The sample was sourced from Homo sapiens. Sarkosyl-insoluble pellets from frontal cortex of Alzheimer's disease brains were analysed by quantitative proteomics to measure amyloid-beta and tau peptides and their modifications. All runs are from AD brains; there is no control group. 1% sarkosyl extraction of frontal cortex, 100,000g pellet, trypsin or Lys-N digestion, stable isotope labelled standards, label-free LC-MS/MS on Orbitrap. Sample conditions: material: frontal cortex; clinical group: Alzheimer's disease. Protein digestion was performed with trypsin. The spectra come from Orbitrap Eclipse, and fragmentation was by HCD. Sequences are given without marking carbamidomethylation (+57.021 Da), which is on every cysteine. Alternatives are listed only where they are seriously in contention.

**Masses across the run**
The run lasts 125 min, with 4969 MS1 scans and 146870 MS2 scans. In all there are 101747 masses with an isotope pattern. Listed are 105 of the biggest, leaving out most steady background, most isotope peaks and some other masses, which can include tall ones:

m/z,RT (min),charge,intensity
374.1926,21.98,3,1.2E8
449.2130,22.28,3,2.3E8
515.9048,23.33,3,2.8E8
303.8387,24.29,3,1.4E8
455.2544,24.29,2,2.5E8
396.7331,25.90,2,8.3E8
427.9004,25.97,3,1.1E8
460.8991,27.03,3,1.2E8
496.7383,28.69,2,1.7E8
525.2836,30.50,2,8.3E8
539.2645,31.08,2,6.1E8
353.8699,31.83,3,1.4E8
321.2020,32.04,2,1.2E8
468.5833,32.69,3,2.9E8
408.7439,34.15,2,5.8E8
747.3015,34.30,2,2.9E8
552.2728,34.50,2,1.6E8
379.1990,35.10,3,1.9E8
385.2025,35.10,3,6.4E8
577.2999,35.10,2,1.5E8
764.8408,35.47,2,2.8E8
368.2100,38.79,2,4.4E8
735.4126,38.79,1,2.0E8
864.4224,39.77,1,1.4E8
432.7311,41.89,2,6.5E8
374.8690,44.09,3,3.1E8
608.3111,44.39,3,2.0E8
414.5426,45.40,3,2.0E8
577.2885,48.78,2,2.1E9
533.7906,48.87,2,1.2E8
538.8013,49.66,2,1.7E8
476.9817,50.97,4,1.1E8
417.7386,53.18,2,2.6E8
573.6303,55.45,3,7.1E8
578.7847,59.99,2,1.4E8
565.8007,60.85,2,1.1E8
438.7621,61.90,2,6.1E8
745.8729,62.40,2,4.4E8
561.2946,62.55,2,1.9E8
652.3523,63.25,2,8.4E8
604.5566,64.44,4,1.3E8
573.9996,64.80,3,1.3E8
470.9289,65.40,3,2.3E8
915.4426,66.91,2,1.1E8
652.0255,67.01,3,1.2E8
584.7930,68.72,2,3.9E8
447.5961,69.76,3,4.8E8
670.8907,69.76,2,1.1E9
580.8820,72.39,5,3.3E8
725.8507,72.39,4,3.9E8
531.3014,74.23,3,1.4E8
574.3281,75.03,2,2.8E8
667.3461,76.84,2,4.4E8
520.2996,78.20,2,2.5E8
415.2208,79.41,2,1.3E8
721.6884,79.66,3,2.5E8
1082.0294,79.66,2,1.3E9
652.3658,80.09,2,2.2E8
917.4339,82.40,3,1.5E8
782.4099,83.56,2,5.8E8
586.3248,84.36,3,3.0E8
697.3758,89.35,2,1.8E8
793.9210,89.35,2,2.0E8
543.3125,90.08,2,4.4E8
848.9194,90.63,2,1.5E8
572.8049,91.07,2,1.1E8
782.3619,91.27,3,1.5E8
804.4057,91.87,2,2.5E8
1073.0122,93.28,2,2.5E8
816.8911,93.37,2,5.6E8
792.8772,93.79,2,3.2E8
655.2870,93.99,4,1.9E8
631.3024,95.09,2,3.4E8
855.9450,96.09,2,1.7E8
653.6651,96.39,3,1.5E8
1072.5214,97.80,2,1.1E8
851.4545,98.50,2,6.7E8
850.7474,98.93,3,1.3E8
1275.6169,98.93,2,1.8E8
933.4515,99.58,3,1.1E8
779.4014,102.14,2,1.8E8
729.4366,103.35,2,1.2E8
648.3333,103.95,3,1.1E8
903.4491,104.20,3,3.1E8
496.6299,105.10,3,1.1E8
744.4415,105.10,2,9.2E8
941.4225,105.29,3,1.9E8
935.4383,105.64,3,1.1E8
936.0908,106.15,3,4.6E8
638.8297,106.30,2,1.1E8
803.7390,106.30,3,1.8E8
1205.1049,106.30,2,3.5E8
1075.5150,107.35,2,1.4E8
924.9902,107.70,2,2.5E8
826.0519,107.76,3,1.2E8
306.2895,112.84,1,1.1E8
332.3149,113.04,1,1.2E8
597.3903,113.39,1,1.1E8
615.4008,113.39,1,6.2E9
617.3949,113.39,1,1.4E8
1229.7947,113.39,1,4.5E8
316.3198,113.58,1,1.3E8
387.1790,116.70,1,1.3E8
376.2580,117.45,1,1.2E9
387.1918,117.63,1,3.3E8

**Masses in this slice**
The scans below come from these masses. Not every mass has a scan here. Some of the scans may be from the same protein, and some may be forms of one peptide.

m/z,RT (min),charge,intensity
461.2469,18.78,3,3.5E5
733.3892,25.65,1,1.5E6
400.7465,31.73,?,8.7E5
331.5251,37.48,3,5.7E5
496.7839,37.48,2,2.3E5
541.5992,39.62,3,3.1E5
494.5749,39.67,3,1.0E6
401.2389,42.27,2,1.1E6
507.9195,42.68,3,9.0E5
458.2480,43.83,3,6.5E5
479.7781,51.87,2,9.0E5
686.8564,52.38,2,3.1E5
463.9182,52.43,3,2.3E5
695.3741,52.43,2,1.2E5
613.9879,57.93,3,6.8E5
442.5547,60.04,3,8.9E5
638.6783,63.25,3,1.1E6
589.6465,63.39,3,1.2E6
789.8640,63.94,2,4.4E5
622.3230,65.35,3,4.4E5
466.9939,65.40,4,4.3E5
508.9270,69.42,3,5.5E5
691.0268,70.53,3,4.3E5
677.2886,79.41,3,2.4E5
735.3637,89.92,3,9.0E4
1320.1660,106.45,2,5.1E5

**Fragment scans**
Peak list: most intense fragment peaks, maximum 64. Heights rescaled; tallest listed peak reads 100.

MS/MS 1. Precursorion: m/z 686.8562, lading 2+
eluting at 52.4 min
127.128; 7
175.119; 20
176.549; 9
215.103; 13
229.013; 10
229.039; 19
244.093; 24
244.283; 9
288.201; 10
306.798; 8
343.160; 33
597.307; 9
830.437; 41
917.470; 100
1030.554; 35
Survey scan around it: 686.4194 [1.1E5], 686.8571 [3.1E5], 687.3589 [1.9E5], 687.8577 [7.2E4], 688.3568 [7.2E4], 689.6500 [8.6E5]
Candidate: VDQLSGEQEVLR, probability 99%
Explained peaks:
y1	175.119
b2	215.103
internal DQ	244.093
y2	288.201
b3	343.160
y7	830.437
y8	917.470
y9	1030.554

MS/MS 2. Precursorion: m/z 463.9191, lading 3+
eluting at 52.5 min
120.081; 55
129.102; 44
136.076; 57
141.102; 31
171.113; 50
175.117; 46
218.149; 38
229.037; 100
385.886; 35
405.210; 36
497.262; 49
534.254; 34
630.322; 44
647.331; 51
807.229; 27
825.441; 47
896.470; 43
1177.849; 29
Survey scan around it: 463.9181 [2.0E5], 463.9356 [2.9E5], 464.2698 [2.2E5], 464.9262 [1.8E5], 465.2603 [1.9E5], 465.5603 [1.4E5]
Candidate: KVICELLETER, probability 99%
Explained peaks:
y1	175.117
y3	405.210
y4	534.254
b5	630.322
y5	647.331

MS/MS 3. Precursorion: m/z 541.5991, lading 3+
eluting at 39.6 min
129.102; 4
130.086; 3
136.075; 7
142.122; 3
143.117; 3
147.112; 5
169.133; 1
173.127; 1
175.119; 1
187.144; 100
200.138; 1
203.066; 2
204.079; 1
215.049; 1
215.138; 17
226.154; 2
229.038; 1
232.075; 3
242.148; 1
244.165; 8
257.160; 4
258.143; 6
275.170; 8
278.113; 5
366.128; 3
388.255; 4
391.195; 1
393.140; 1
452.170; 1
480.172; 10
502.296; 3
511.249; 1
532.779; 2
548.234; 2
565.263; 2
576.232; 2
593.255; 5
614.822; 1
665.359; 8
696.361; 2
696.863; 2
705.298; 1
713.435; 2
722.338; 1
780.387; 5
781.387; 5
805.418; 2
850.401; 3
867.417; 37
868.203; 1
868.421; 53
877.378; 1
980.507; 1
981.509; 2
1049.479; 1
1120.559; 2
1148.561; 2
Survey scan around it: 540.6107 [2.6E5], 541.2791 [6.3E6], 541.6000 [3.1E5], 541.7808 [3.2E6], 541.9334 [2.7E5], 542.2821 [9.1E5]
Candidate: ACYERGEEVSVVPK, probability 90%
Explained peaks:
y1-H2O	129.102
y1-NH3	130.086
imm Y	136.075
y1	147.112
a2	204.079
y2-H2O	226.154
b2	232.075
y2	244.165
y11 2+	614.822
y12 2+	696.361
y12 2+ iso1	696.863

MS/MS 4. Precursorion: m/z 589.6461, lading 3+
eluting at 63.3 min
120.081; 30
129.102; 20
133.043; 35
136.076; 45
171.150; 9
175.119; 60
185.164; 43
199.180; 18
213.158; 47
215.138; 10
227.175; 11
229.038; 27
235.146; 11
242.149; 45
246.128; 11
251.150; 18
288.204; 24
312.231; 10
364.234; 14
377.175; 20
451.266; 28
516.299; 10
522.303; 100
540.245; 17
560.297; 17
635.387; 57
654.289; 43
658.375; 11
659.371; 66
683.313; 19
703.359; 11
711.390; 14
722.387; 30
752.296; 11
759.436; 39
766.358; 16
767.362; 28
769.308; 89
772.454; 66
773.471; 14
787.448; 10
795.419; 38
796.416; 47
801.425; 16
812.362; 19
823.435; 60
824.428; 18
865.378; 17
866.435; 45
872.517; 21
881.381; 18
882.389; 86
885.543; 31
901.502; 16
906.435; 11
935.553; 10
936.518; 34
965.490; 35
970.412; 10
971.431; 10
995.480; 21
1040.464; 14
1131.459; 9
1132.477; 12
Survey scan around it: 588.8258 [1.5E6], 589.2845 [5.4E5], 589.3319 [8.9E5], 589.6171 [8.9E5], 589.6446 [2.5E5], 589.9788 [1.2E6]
Candidate: KVTSSGVLLLDNYSDR, probability 99%
Explained peaks:
imm Y	136.076
y1	175.119
y3	377.175
y4	540.245
b6	560.297
y5	654.289
b7	659.371
y6-NH3	752.296
y6	769.308
b8	772.454
y7-NH3	865.378
y7	882.389
b9	885.543
y8	995.480
Likely also present: GAILTTM[+15.9949]LVSR/2 at m/z 589.33, with b3 242.149, y6 722.387, y7 823.435, y8 936.518

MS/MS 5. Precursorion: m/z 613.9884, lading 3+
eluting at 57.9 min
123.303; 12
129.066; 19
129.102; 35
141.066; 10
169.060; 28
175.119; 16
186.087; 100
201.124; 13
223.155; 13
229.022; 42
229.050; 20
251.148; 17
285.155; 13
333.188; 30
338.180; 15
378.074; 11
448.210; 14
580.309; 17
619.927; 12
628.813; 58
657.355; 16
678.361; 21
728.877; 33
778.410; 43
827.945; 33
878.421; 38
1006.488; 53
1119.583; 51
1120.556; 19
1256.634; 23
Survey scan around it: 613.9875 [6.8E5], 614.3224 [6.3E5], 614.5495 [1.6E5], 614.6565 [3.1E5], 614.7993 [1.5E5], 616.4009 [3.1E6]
Candidate: GQVVTVHLQTSLEN[+0.9840]GTR, probability 98%
Explained peaks:
b2-NH3	169.060
y1	175.119
b2	186.087
internal VT	201.124
internal HL-CO	223.155
internal HL	251.148
b3	285.155
y3	333.188
y4	448.210
y11 2+	628.813
y12 2+	678.361
y13 2+	728.877
y14 2+	778.410
y15 2+	827.945
y8	878.421
y9	1006.488
y10	1119.583
y11	1256.634

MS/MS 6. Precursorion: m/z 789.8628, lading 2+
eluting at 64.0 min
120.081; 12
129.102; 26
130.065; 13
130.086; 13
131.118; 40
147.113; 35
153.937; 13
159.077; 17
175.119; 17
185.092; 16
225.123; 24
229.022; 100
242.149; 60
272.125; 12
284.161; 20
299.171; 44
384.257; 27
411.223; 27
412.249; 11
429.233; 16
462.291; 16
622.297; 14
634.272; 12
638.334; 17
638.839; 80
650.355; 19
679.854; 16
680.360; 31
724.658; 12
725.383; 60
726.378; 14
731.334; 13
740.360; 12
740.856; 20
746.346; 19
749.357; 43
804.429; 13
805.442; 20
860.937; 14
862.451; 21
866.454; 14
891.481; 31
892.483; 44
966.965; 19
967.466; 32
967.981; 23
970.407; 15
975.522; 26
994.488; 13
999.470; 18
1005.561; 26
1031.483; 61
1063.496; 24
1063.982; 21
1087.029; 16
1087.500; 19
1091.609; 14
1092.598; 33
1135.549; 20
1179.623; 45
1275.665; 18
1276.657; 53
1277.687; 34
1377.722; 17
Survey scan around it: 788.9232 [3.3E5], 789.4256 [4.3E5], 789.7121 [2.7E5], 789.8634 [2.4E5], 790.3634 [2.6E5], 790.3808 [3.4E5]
Candidate: no reliable match

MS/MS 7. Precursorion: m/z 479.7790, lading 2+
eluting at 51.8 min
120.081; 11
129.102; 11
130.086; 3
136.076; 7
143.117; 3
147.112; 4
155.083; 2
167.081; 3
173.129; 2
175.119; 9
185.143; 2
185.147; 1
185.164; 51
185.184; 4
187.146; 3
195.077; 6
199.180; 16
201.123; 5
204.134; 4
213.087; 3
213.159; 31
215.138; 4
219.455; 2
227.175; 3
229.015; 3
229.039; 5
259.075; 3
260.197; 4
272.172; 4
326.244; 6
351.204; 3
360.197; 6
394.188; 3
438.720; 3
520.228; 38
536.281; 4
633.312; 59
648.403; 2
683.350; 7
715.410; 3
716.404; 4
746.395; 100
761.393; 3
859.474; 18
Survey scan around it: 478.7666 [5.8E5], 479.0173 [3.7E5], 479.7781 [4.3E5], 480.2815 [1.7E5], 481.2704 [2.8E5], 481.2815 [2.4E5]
Candidate: VLLLCNAR, probability 99%
Explained peaks:
y1	175.119
a2	185.164
internal LL-CO	199.180
b2	213.159
internal LL	227.175
b3	326.244
y3	360.197
y4	520.228
y5	633.312
y6	746.395
y7	859.474

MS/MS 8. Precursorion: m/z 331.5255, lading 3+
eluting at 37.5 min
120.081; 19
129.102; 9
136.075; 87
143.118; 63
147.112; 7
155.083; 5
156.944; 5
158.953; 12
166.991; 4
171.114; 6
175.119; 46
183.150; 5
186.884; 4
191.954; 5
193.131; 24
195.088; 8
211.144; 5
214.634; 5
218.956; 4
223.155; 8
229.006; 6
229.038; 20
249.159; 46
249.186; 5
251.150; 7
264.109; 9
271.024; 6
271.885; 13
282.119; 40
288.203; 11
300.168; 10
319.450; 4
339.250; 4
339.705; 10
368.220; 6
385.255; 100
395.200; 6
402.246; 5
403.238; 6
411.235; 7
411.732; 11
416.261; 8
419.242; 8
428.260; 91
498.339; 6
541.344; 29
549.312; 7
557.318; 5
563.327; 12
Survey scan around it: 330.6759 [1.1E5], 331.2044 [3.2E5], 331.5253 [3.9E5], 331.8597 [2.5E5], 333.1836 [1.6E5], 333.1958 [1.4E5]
Candidate: GLSGHLPGVR, probability 99%
Explained peaks:
a2	143.118
b2	171.114
y1	175.119
y4 2+	214.634
internal SGH-H2O	264.109
internal SGH	282.119
y6 2+	339.705
y7 2+	368.220
internal LSGH	395.200
y4-NH3	411.235
y8 2+	411.732
y4	428.260
y5	541.344

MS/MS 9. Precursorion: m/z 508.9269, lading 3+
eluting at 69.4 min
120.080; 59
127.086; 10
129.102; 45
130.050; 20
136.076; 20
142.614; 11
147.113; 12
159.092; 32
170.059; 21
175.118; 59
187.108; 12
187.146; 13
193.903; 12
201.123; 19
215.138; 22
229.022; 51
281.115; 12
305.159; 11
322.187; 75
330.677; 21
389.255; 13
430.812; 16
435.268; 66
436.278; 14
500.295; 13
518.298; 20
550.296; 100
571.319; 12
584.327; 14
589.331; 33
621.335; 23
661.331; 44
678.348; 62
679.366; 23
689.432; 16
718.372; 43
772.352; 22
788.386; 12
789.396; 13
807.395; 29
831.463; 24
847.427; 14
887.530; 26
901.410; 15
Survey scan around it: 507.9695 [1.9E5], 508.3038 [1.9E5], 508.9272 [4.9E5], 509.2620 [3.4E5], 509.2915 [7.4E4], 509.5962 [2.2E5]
Candidate: KLFEAEEQDLFR, probability 99%
Explained peaks:
imm F	120.080
y1	175.118
y2-NH3	305.159
y2	322.187
y5-H2O 2+	330.677
b3	389.255
y3	435.268
b4-H2O	500.295
b4	518.298
y4	550.296
b5-H2O	571.319
b5	589.331
y5-NH3	661.331
y5	678.348
b6	718.372
y6-H2O	789.396
y6	807.395
b7	847.427

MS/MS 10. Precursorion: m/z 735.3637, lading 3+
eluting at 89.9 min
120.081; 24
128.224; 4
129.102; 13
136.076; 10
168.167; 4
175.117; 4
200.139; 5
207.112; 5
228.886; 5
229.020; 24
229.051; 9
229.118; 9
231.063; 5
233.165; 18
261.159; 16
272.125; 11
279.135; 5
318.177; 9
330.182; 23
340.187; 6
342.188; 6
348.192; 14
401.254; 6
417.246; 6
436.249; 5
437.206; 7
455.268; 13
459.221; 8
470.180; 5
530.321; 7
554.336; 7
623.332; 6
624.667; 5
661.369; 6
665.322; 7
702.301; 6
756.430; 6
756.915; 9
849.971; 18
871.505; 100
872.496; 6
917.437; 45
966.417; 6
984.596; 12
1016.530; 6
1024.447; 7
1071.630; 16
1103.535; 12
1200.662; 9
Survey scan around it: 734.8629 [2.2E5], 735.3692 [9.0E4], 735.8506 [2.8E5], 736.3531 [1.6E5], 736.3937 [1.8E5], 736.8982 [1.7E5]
Candidate: none found

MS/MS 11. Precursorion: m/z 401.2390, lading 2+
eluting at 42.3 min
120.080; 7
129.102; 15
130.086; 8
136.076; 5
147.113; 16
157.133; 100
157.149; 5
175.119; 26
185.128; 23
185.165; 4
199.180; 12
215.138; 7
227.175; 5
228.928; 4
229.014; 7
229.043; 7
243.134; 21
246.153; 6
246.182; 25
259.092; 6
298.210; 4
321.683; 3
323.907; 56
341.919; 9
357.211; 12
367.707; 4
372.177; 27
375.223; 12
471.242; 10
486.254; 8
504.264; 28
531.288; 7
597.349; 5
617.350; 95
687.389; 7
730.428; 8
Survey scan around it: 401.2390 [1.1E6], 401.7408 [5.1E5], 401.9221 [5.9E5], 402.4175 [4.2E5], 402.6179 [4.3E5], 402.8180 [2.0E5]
Candidate: ALLEEVK, probability 99%
Explained peaks:
y1-H2O	129.102
y1-NH3	130.086
y1	147.113
a2	157.133
b2	185.128
internal LL-CO	199.180
internal LE-CO	215.138
internal LL	227.175
internal LE	243.134
y2	246.182
internal EE	259.092
b3	298.210
y3-H2O	357.211
internal LEE	372.177
y3	375.223
internal LEEV	471.242
y4-H2O	486.254
y4	504.264
y5	617.350
y6	730.428

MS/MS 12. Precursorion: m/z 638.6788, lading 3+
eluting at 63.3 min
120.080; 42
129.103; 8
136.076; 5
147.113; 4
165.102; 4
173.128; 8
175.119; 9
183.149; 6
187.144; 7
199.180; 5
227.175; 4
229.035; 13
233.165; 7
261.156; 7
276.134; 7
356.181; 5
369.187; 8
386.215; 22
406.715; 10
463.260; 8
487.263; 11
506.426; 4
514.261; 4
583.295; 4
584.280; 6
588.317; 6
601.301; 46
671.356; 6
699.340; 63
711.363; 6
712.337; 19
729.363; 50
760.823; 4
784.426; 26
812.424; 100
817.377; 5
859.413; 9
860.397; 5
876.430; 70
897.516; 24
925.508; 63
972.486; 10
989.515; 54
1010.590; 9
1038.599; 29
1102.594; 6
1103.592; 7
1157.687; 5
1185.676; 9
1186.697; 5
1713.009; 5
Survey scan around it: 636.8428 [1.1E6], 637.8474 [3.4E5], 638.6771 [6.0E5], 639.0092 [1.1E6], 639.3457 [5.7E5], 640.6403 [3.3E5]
Candidate: VREEGQLILFQNTPNR, probability 99%
Explained peaks:
b2-NH3 2+	120.080
y1	175.119
internal LI-CO	199.180
internal LI	227.175
internal FQ	276.134
y6-H2O 2+	356.181
y3-NH3	369.187
y3	386.215
b7 2+	406.715
b8 2+	463.260
y4	487.263
b4	514.261
y5-H2O	583.295
y5-NH3	584.280
y5	601.301
b6	699.340
y6-H2O	711.363
y6-NH3	712.337
y6	729.363
a7	784.426
b7	812.424
y7-NH3	859.413
y7	876.430
a8	897.516
b8	925.508
y8-NH3	972.486
y8	989.515
b9	1038.599
y9	1102.594
y9 iso1	1103.592
b10	1185.676

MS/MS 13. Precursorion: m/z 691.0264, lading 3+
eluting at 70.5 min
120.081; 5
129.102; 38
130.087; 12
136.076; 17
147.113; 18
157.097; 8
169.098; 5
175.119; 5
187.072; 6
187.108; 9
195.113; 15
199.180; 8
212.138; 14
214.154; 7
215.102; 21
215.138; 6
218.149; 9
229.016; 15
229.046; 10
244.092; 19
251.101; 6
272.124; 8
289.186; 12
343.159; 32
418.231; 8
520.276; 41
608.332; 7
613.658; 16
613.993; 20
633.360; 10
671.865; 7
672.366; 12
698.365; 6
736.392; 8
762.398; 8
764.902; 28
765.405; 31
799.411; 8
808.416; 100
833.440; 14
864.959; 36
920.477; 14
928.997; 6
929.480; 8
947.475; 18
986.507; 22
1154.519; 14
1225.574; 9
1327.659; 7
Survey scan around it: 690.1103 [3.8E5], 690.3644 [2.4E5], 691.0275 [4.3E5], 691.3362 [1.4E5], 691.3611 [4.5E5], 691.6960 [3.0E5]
Candidate: VDQLSGEQEVLRGELEAAK, probability 99%
Explained peaks:
y1-H2O	129.102
y1-NH3	130.087
y1	147.113
internal GE	187.072
a2	187.108
b2	215.102
y2	218.149
internal DQ	244.092
y3	289.186
b3	343.159
y4	418.231
y12 2+	671.865
y13 2+	736.392
y14 2+	764.902
y14 2+ iso1	765.405
y15-H2O 2+	799.411
y15 2+	808.416
y16 2+	864.959
y17-NH3 2+	920.477
y17 2+	928.997
y18 2+	986.507
Likely also present: GVDYNAEIPFEK/2 at m/z 691.34, with b2 157.097, b3 272.124, y4 520.276, y5 633.360, y6 762.398, y7 833.440, y10 1225.574

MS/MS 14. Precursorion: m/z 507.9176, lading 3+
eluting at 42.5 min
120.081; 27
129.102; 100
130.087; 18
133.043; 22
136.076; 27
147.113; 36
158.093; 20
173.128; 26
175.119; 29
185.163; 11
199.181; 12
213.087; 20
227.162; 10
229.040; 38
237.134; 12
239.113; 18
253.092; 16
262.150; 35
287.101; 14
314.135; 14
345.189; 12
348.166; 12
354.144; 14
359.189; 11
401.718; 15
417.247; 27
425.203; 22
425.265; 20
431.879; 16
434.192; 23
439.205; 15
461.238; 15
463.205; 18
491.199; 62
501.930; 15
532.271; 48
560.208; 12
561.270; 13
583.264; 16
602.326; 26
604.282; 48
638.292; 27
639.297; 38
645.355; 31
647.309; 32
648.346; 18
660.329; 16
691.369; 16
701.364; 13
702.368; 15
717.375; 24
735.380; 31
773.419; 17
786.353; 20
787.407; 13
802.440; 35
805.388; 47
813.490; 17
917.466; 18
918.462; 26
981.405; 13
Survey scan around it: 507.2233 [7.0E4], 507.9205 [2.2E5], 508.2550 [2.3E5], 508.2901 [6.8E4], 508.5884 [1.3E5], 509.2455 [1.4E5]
Candidate: THDHLLCLDGGGVK, probability 90%
Explained peaks:
y1-H2O	129.102
y1-NH3	130.087
imm C(cam)	133.043
y1	147.113
b2	239.113
b3	354.144
b6 2+	359.189
y5	417.247
b7 2+	439.205
a4	463.205
b4	491.199
y6	532.271
b5	604.282
y7	645.355
b6	717.375
y8	805.388
y9	918.462

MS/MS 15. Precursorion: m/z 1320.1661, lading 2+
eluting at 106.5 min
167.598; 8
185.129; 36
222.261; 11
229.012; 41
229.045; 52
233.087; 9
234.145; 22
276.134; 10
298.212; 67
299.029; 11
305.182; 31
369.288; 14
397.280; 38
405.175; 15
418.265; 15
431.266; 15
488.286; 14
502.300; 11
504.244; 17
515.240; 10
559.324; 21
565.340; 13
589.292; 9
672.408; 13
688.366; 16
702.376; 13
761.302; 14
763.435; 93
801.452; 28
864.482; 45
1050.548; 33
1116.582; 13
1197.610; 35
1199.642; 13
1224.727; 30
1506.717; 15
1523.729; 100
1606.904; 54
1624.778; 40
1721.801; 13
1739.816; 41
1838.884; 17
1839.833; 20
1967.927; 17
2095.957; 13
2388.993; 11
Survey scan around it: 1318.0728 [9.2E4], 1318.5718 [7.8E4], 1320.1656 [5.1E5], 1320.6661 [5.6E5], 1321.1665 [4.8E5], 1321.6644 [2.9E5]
Candidate: ALIVFGAEVDTPNDFGETPTFLASK, probability 99%
Explained peaks:
b2	185.129
y2	234.145
internal FGA	276.134
b3	298.212
y3	305.182
a4	369.288
b4	397.280
internal FGAE	405.175
y4	418.265
y5	565.340
b7	672.408
y7	763.435
b8	801.452
y8	864.482
y10	1050.548
b11	1116.582
y11	1197.610
y14-NH3	1506.717
y14	1523.729
y15	1624.778
y16-H2O	1721.801
y16	1739.816
y17	1838.884
y18	1967.927
y20	2095.957

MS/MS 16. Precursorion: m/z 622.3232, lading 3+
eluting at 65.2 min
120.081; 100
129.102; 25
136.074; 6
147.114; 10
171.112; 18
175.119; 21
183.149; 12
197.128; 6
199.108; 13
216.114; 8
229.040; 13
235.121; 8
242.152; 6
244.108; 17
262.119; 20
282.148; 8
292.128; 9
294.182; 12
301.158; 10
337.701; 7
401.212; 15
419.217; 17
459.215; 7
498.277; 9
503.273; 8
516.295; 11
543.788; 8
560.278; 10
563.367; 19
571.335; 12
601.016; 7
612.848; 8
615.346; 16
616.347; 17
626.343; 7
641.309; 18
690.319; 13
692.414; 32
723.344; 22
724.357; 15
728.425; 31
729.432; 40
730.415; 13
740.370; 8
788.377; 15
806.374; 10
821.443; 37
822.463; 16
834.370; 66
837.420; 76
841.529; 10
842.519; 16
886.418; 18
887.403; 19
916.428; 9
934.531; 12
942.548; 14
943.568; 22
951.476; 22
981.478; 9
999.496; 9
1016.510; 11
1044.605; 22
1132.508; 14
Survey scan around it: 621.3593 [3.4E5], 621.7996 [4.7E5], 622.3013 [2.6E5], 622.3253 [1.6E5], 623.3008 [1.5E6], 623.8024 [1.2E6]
Candidate: GSRPYESGPLEEFLKR, probability 99%
Explained peaks:
imm F	120.081
imm Y	136.074
y1	175.119
b3	301.158
y5-H2O 2+	337.701
y8 2+	516.295
y4	563.367
b6	690.319
y5	692.414
a8	806.374
y6	821.443
b8	834.370
b15-NH3 2+	837.420
y7	934.531

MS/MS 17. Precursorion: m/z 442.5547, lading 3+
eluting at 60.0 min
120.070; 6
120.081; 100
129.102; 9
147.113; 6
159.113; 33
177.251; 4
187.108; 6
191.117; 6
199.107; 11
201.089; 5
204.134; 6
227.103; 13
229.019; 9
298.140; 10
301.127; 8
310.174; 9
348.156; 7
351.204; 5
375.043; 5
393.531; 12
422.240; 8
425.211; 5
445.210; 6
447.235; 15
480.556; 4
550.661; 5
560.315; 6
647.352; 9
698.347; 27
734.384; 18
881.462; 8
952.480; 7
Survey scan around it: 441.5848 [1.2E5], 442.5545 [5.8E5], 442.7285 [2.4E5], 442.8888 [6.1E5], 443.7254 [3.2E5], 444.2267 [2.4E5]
Candidate: FPEAFSSIHYK, probability 99%
Explained peaks:
imm F	120.081
y1-H2O	129.102
y1	147.113
internal PE-CO	199.107
internal EA	201.089
internal PE	227.103
internal PEA	298.140
internal HY	301.127
y2	310.174
internal EAF	348.156
y10 3+	393.531
internal SSIH	425.211
b4	445.210
y3	447.235
y4	560.315
y5	647.352
y6	734.384
y7	881.462
y8	952.480

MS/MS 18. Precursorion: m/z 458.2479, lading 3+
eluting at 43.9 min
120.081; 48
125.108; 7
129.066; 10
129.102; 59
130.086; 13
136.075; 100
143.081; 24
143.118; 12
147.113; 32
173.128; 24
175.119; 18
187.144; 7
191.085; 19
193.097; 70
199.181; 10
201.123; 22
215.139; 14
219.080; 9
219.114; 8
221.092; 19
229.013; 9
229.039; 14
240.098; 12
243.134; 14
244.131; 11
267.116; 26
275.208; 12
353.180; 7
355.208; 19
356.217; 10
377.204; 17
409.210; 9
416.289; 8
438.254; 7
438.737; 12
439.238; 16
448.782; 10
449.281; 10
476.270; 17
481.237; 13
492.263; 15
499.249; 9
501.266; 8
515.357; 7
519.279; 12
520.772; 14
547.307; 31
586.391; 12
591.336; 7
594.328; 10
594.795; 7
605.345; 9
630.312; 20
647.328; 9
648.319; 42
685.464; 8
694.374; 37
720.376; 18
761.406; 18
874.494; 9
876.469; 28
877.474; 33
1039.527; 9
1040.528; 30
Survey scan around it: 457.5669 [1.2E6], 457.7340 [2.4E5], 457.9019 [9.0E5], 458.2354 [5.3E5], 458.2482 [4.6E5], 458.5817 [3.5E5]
Candidate: QQLELLEEDKK, probability 99%
Explained peaks:
y1-H2O	129.102
y1-NH3	130.086
y1	147.113
b2-NH3	240.098
y2	275.208
b3-NH3	353.180
b4-H2O	481.237
b4	499.249
y4-H2O	501.266
y4	519.279
b5-H2O	594.328
y5-H2O	630.312
y5	648.319
y6	761.406
y7	874.494

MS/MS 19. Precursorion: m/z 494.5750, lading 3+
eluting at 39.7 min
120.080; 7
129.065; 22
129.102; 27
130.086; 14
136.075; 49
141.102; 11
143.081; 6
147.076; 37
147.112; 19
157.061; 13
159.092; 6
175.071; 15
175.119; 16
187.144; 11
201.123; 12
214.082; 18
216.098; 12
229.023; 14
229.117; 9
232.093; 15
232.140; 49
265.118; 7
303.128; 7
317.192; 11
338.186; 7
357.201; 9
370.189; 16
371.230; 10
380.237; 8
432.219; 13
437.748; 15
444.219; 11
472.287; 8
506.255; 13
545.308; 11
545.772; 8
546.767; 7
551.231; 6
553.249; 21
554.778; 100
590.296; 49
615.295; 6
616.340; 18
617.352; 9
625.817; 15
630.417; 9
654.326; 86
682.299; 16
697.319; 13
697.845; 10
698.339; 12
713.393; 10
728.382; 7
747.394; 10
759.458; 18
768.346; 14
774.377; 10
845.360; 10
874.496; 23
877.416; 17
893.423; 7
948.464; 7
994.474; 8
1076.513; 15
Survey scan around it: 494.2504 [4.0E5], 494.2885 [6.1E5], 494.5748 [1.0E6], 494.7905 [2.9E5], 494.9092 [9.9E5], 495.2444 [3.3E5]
Candidate: SSGAAPTYFRPN[+0.9840]GR, probability 99%
Explained peaks:
imm F	120.080
internal GA	129.065
imm Y	136.075
internal AA	143.081
a2	147.076
b2-H2O	157.061
b2	175.071
y1	175.119
b3-H2O	214.082
internal SGA	216.098
b3	232.093
y2	232.140
internal TY	265.118
b4	303.128
y4	444.219
y8 2+	506.255
y9-H2O 2+	545.772
y9 2+	554.778
y10 2+	590.296
y11 2+	625.817
y12 2+	654.326
y13 2+	697.845
y6	747.394
y7-NH3	893.423
y8-NH3	994.474

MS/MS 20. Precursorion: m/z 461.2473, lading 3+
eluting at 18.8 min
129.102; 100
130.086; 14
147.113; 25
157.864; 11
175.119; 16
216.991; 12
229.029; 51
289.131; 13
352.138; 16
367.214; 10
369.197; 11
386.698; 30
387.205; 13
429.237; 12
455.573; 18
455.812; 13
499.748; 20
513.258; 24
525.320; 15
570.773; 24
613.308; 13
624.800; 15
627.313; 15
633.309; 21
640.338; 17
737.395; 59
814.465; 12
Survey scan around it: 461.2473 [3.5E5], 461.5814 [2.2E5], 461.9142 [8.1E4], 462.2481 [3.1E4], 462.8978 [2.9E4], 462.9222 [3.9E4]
Candidate: KLDCKPDQHLK, probability 99%
Explained peaks:
y1-H2O	129.102
y1-NH3	130.086
y1	147.113
y6 2+	369.197
prec-NH3 3+	455.573
y8 2+	513.258
y4	525.320
y9 2+	570.773
y10 2+	627.313
y5	640.338
y6	737.395

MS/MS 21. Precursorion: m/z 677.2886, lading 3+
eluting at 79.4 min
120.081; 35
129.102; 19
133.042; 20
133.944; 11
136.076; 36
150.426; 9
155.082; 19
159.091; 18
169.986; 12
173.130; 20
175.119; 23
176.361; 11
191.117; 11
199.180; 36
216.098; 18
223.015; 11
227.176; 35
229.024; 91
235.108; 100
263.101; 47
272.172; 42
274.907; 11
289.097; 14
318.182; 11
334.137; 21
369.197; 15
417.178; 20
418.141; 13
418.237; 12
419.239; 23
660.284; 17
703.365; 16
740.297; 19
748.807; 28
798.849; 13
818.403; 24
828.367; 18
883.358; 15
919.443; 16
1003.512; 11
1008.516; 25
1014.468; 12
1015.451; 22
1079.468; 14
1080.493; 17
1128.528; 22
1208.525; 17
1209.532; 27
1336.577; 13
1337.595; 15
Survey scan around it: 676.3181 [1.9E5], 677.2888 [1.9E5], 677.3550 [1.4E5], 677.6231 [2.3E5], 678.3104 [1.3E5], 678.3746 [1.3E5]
Candidate: DFATVCQECTDFHFPR, probability 99%
Explained peaks:
imm F	120.081
imm C(cam)	133.042
y1	175.119
a2	235.108
b2	263.101
y2	272.172
internal CQ	289.097
b3	334.137
b4-H2O	417.178
internal CQE	418.141
y3	419.239
y10-NH3 2+	660.284
y5	703.365
y11-NH3 2+	740.297
y11 2+	748.807
y6	818.403
y7	919.443
y8	1079.468
y9	1208.525
y10	1336.577

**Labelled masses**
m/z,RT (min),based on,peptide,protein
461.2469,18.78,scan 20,KLDCKPDQHLK,ZFYVE1
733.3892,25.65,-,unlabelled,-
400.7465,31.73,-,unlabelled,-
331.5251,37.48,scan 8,GLSGHLPGVR,ZFYVE1
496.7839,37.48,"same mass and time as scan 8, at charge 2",GLSGHLPGVR,ZFYVE1
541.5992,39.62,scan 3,ACYERGEEVSVVPK,ZFYVE1
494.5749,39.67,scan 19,SSGAAPTYFRPN[+0.9840]GR,PLA2G6
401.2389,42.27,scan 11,ALLEEVK,KIFBP
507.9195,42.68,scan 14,THDHLLCLDGGGVK,PLA2G6
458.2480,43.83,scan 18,QQLELLEEDKK,SHTN1
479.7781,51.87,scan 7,VLLLCNAR,PLA2G6
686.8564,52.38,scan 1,VDQLSGEQEVLR,MAPK8IP3
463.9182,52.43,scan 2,KVICELLETER,TIAM1
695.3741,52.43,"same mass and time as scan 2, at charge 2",KVICELLETER,TIAM1
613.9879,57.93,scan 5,GQVVTVHLQTSLEN[+0.9840]GTR,FKBP8
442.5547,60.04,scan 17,FPEAFSSIHYK,ZFYVE1
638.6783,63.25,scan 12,VREEGQLILFQNTPNR,PLA2G6
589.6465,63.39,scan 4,KVTSSGVLLLDNYSDR,PDE4D (or a close relative)
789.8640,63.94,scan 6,unlabelled,-
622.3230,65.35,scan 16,GSRPYESGPLEEFLKR,PLA2G6
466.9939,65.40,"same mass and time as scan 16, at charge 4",GSRPYESGPLEEFLKR,PLA2G6
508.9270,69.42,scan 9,KLFEAEEQDLFR,EHD3
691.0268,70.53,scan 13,VDQLSGEQEVLRGELEAAK,MAPK8IP3
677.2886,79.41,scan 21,DFATVCQECTDFHFPR,FERRY3
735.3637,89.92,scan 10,unlabelled,-
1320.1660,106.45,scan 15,ALIVFGAEVDTPNDFGETPTFLASK,PLA2G6

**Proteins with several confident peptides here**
- Scans 1 and 13: 2 peptides of C-Jun-amino-terminal kinase-interacting protein 3 (MAPK8IP3, Q9UPT6). These scans cover residues 448-466 of its 1336 residues.
- Scans 3, 8, 17 and 20: 4 peptides of Zinc finger FYVE domain-containing protein 1 (ZFYVE1, Q9HBF4). These scans cover residues 76-85, 171-181, 350-360 and 474-487 of its 777 residues.
- Scans 7, 12, 14, 15, 16 and 19: 6 peptides of 85/88 kDa calcium-independent phospholipase A2 (PLA2G6, O60733). These scans cover residues 38-53, 238-245, 368-392, 476-489, 551-566 and 636-649 of its 806 residues.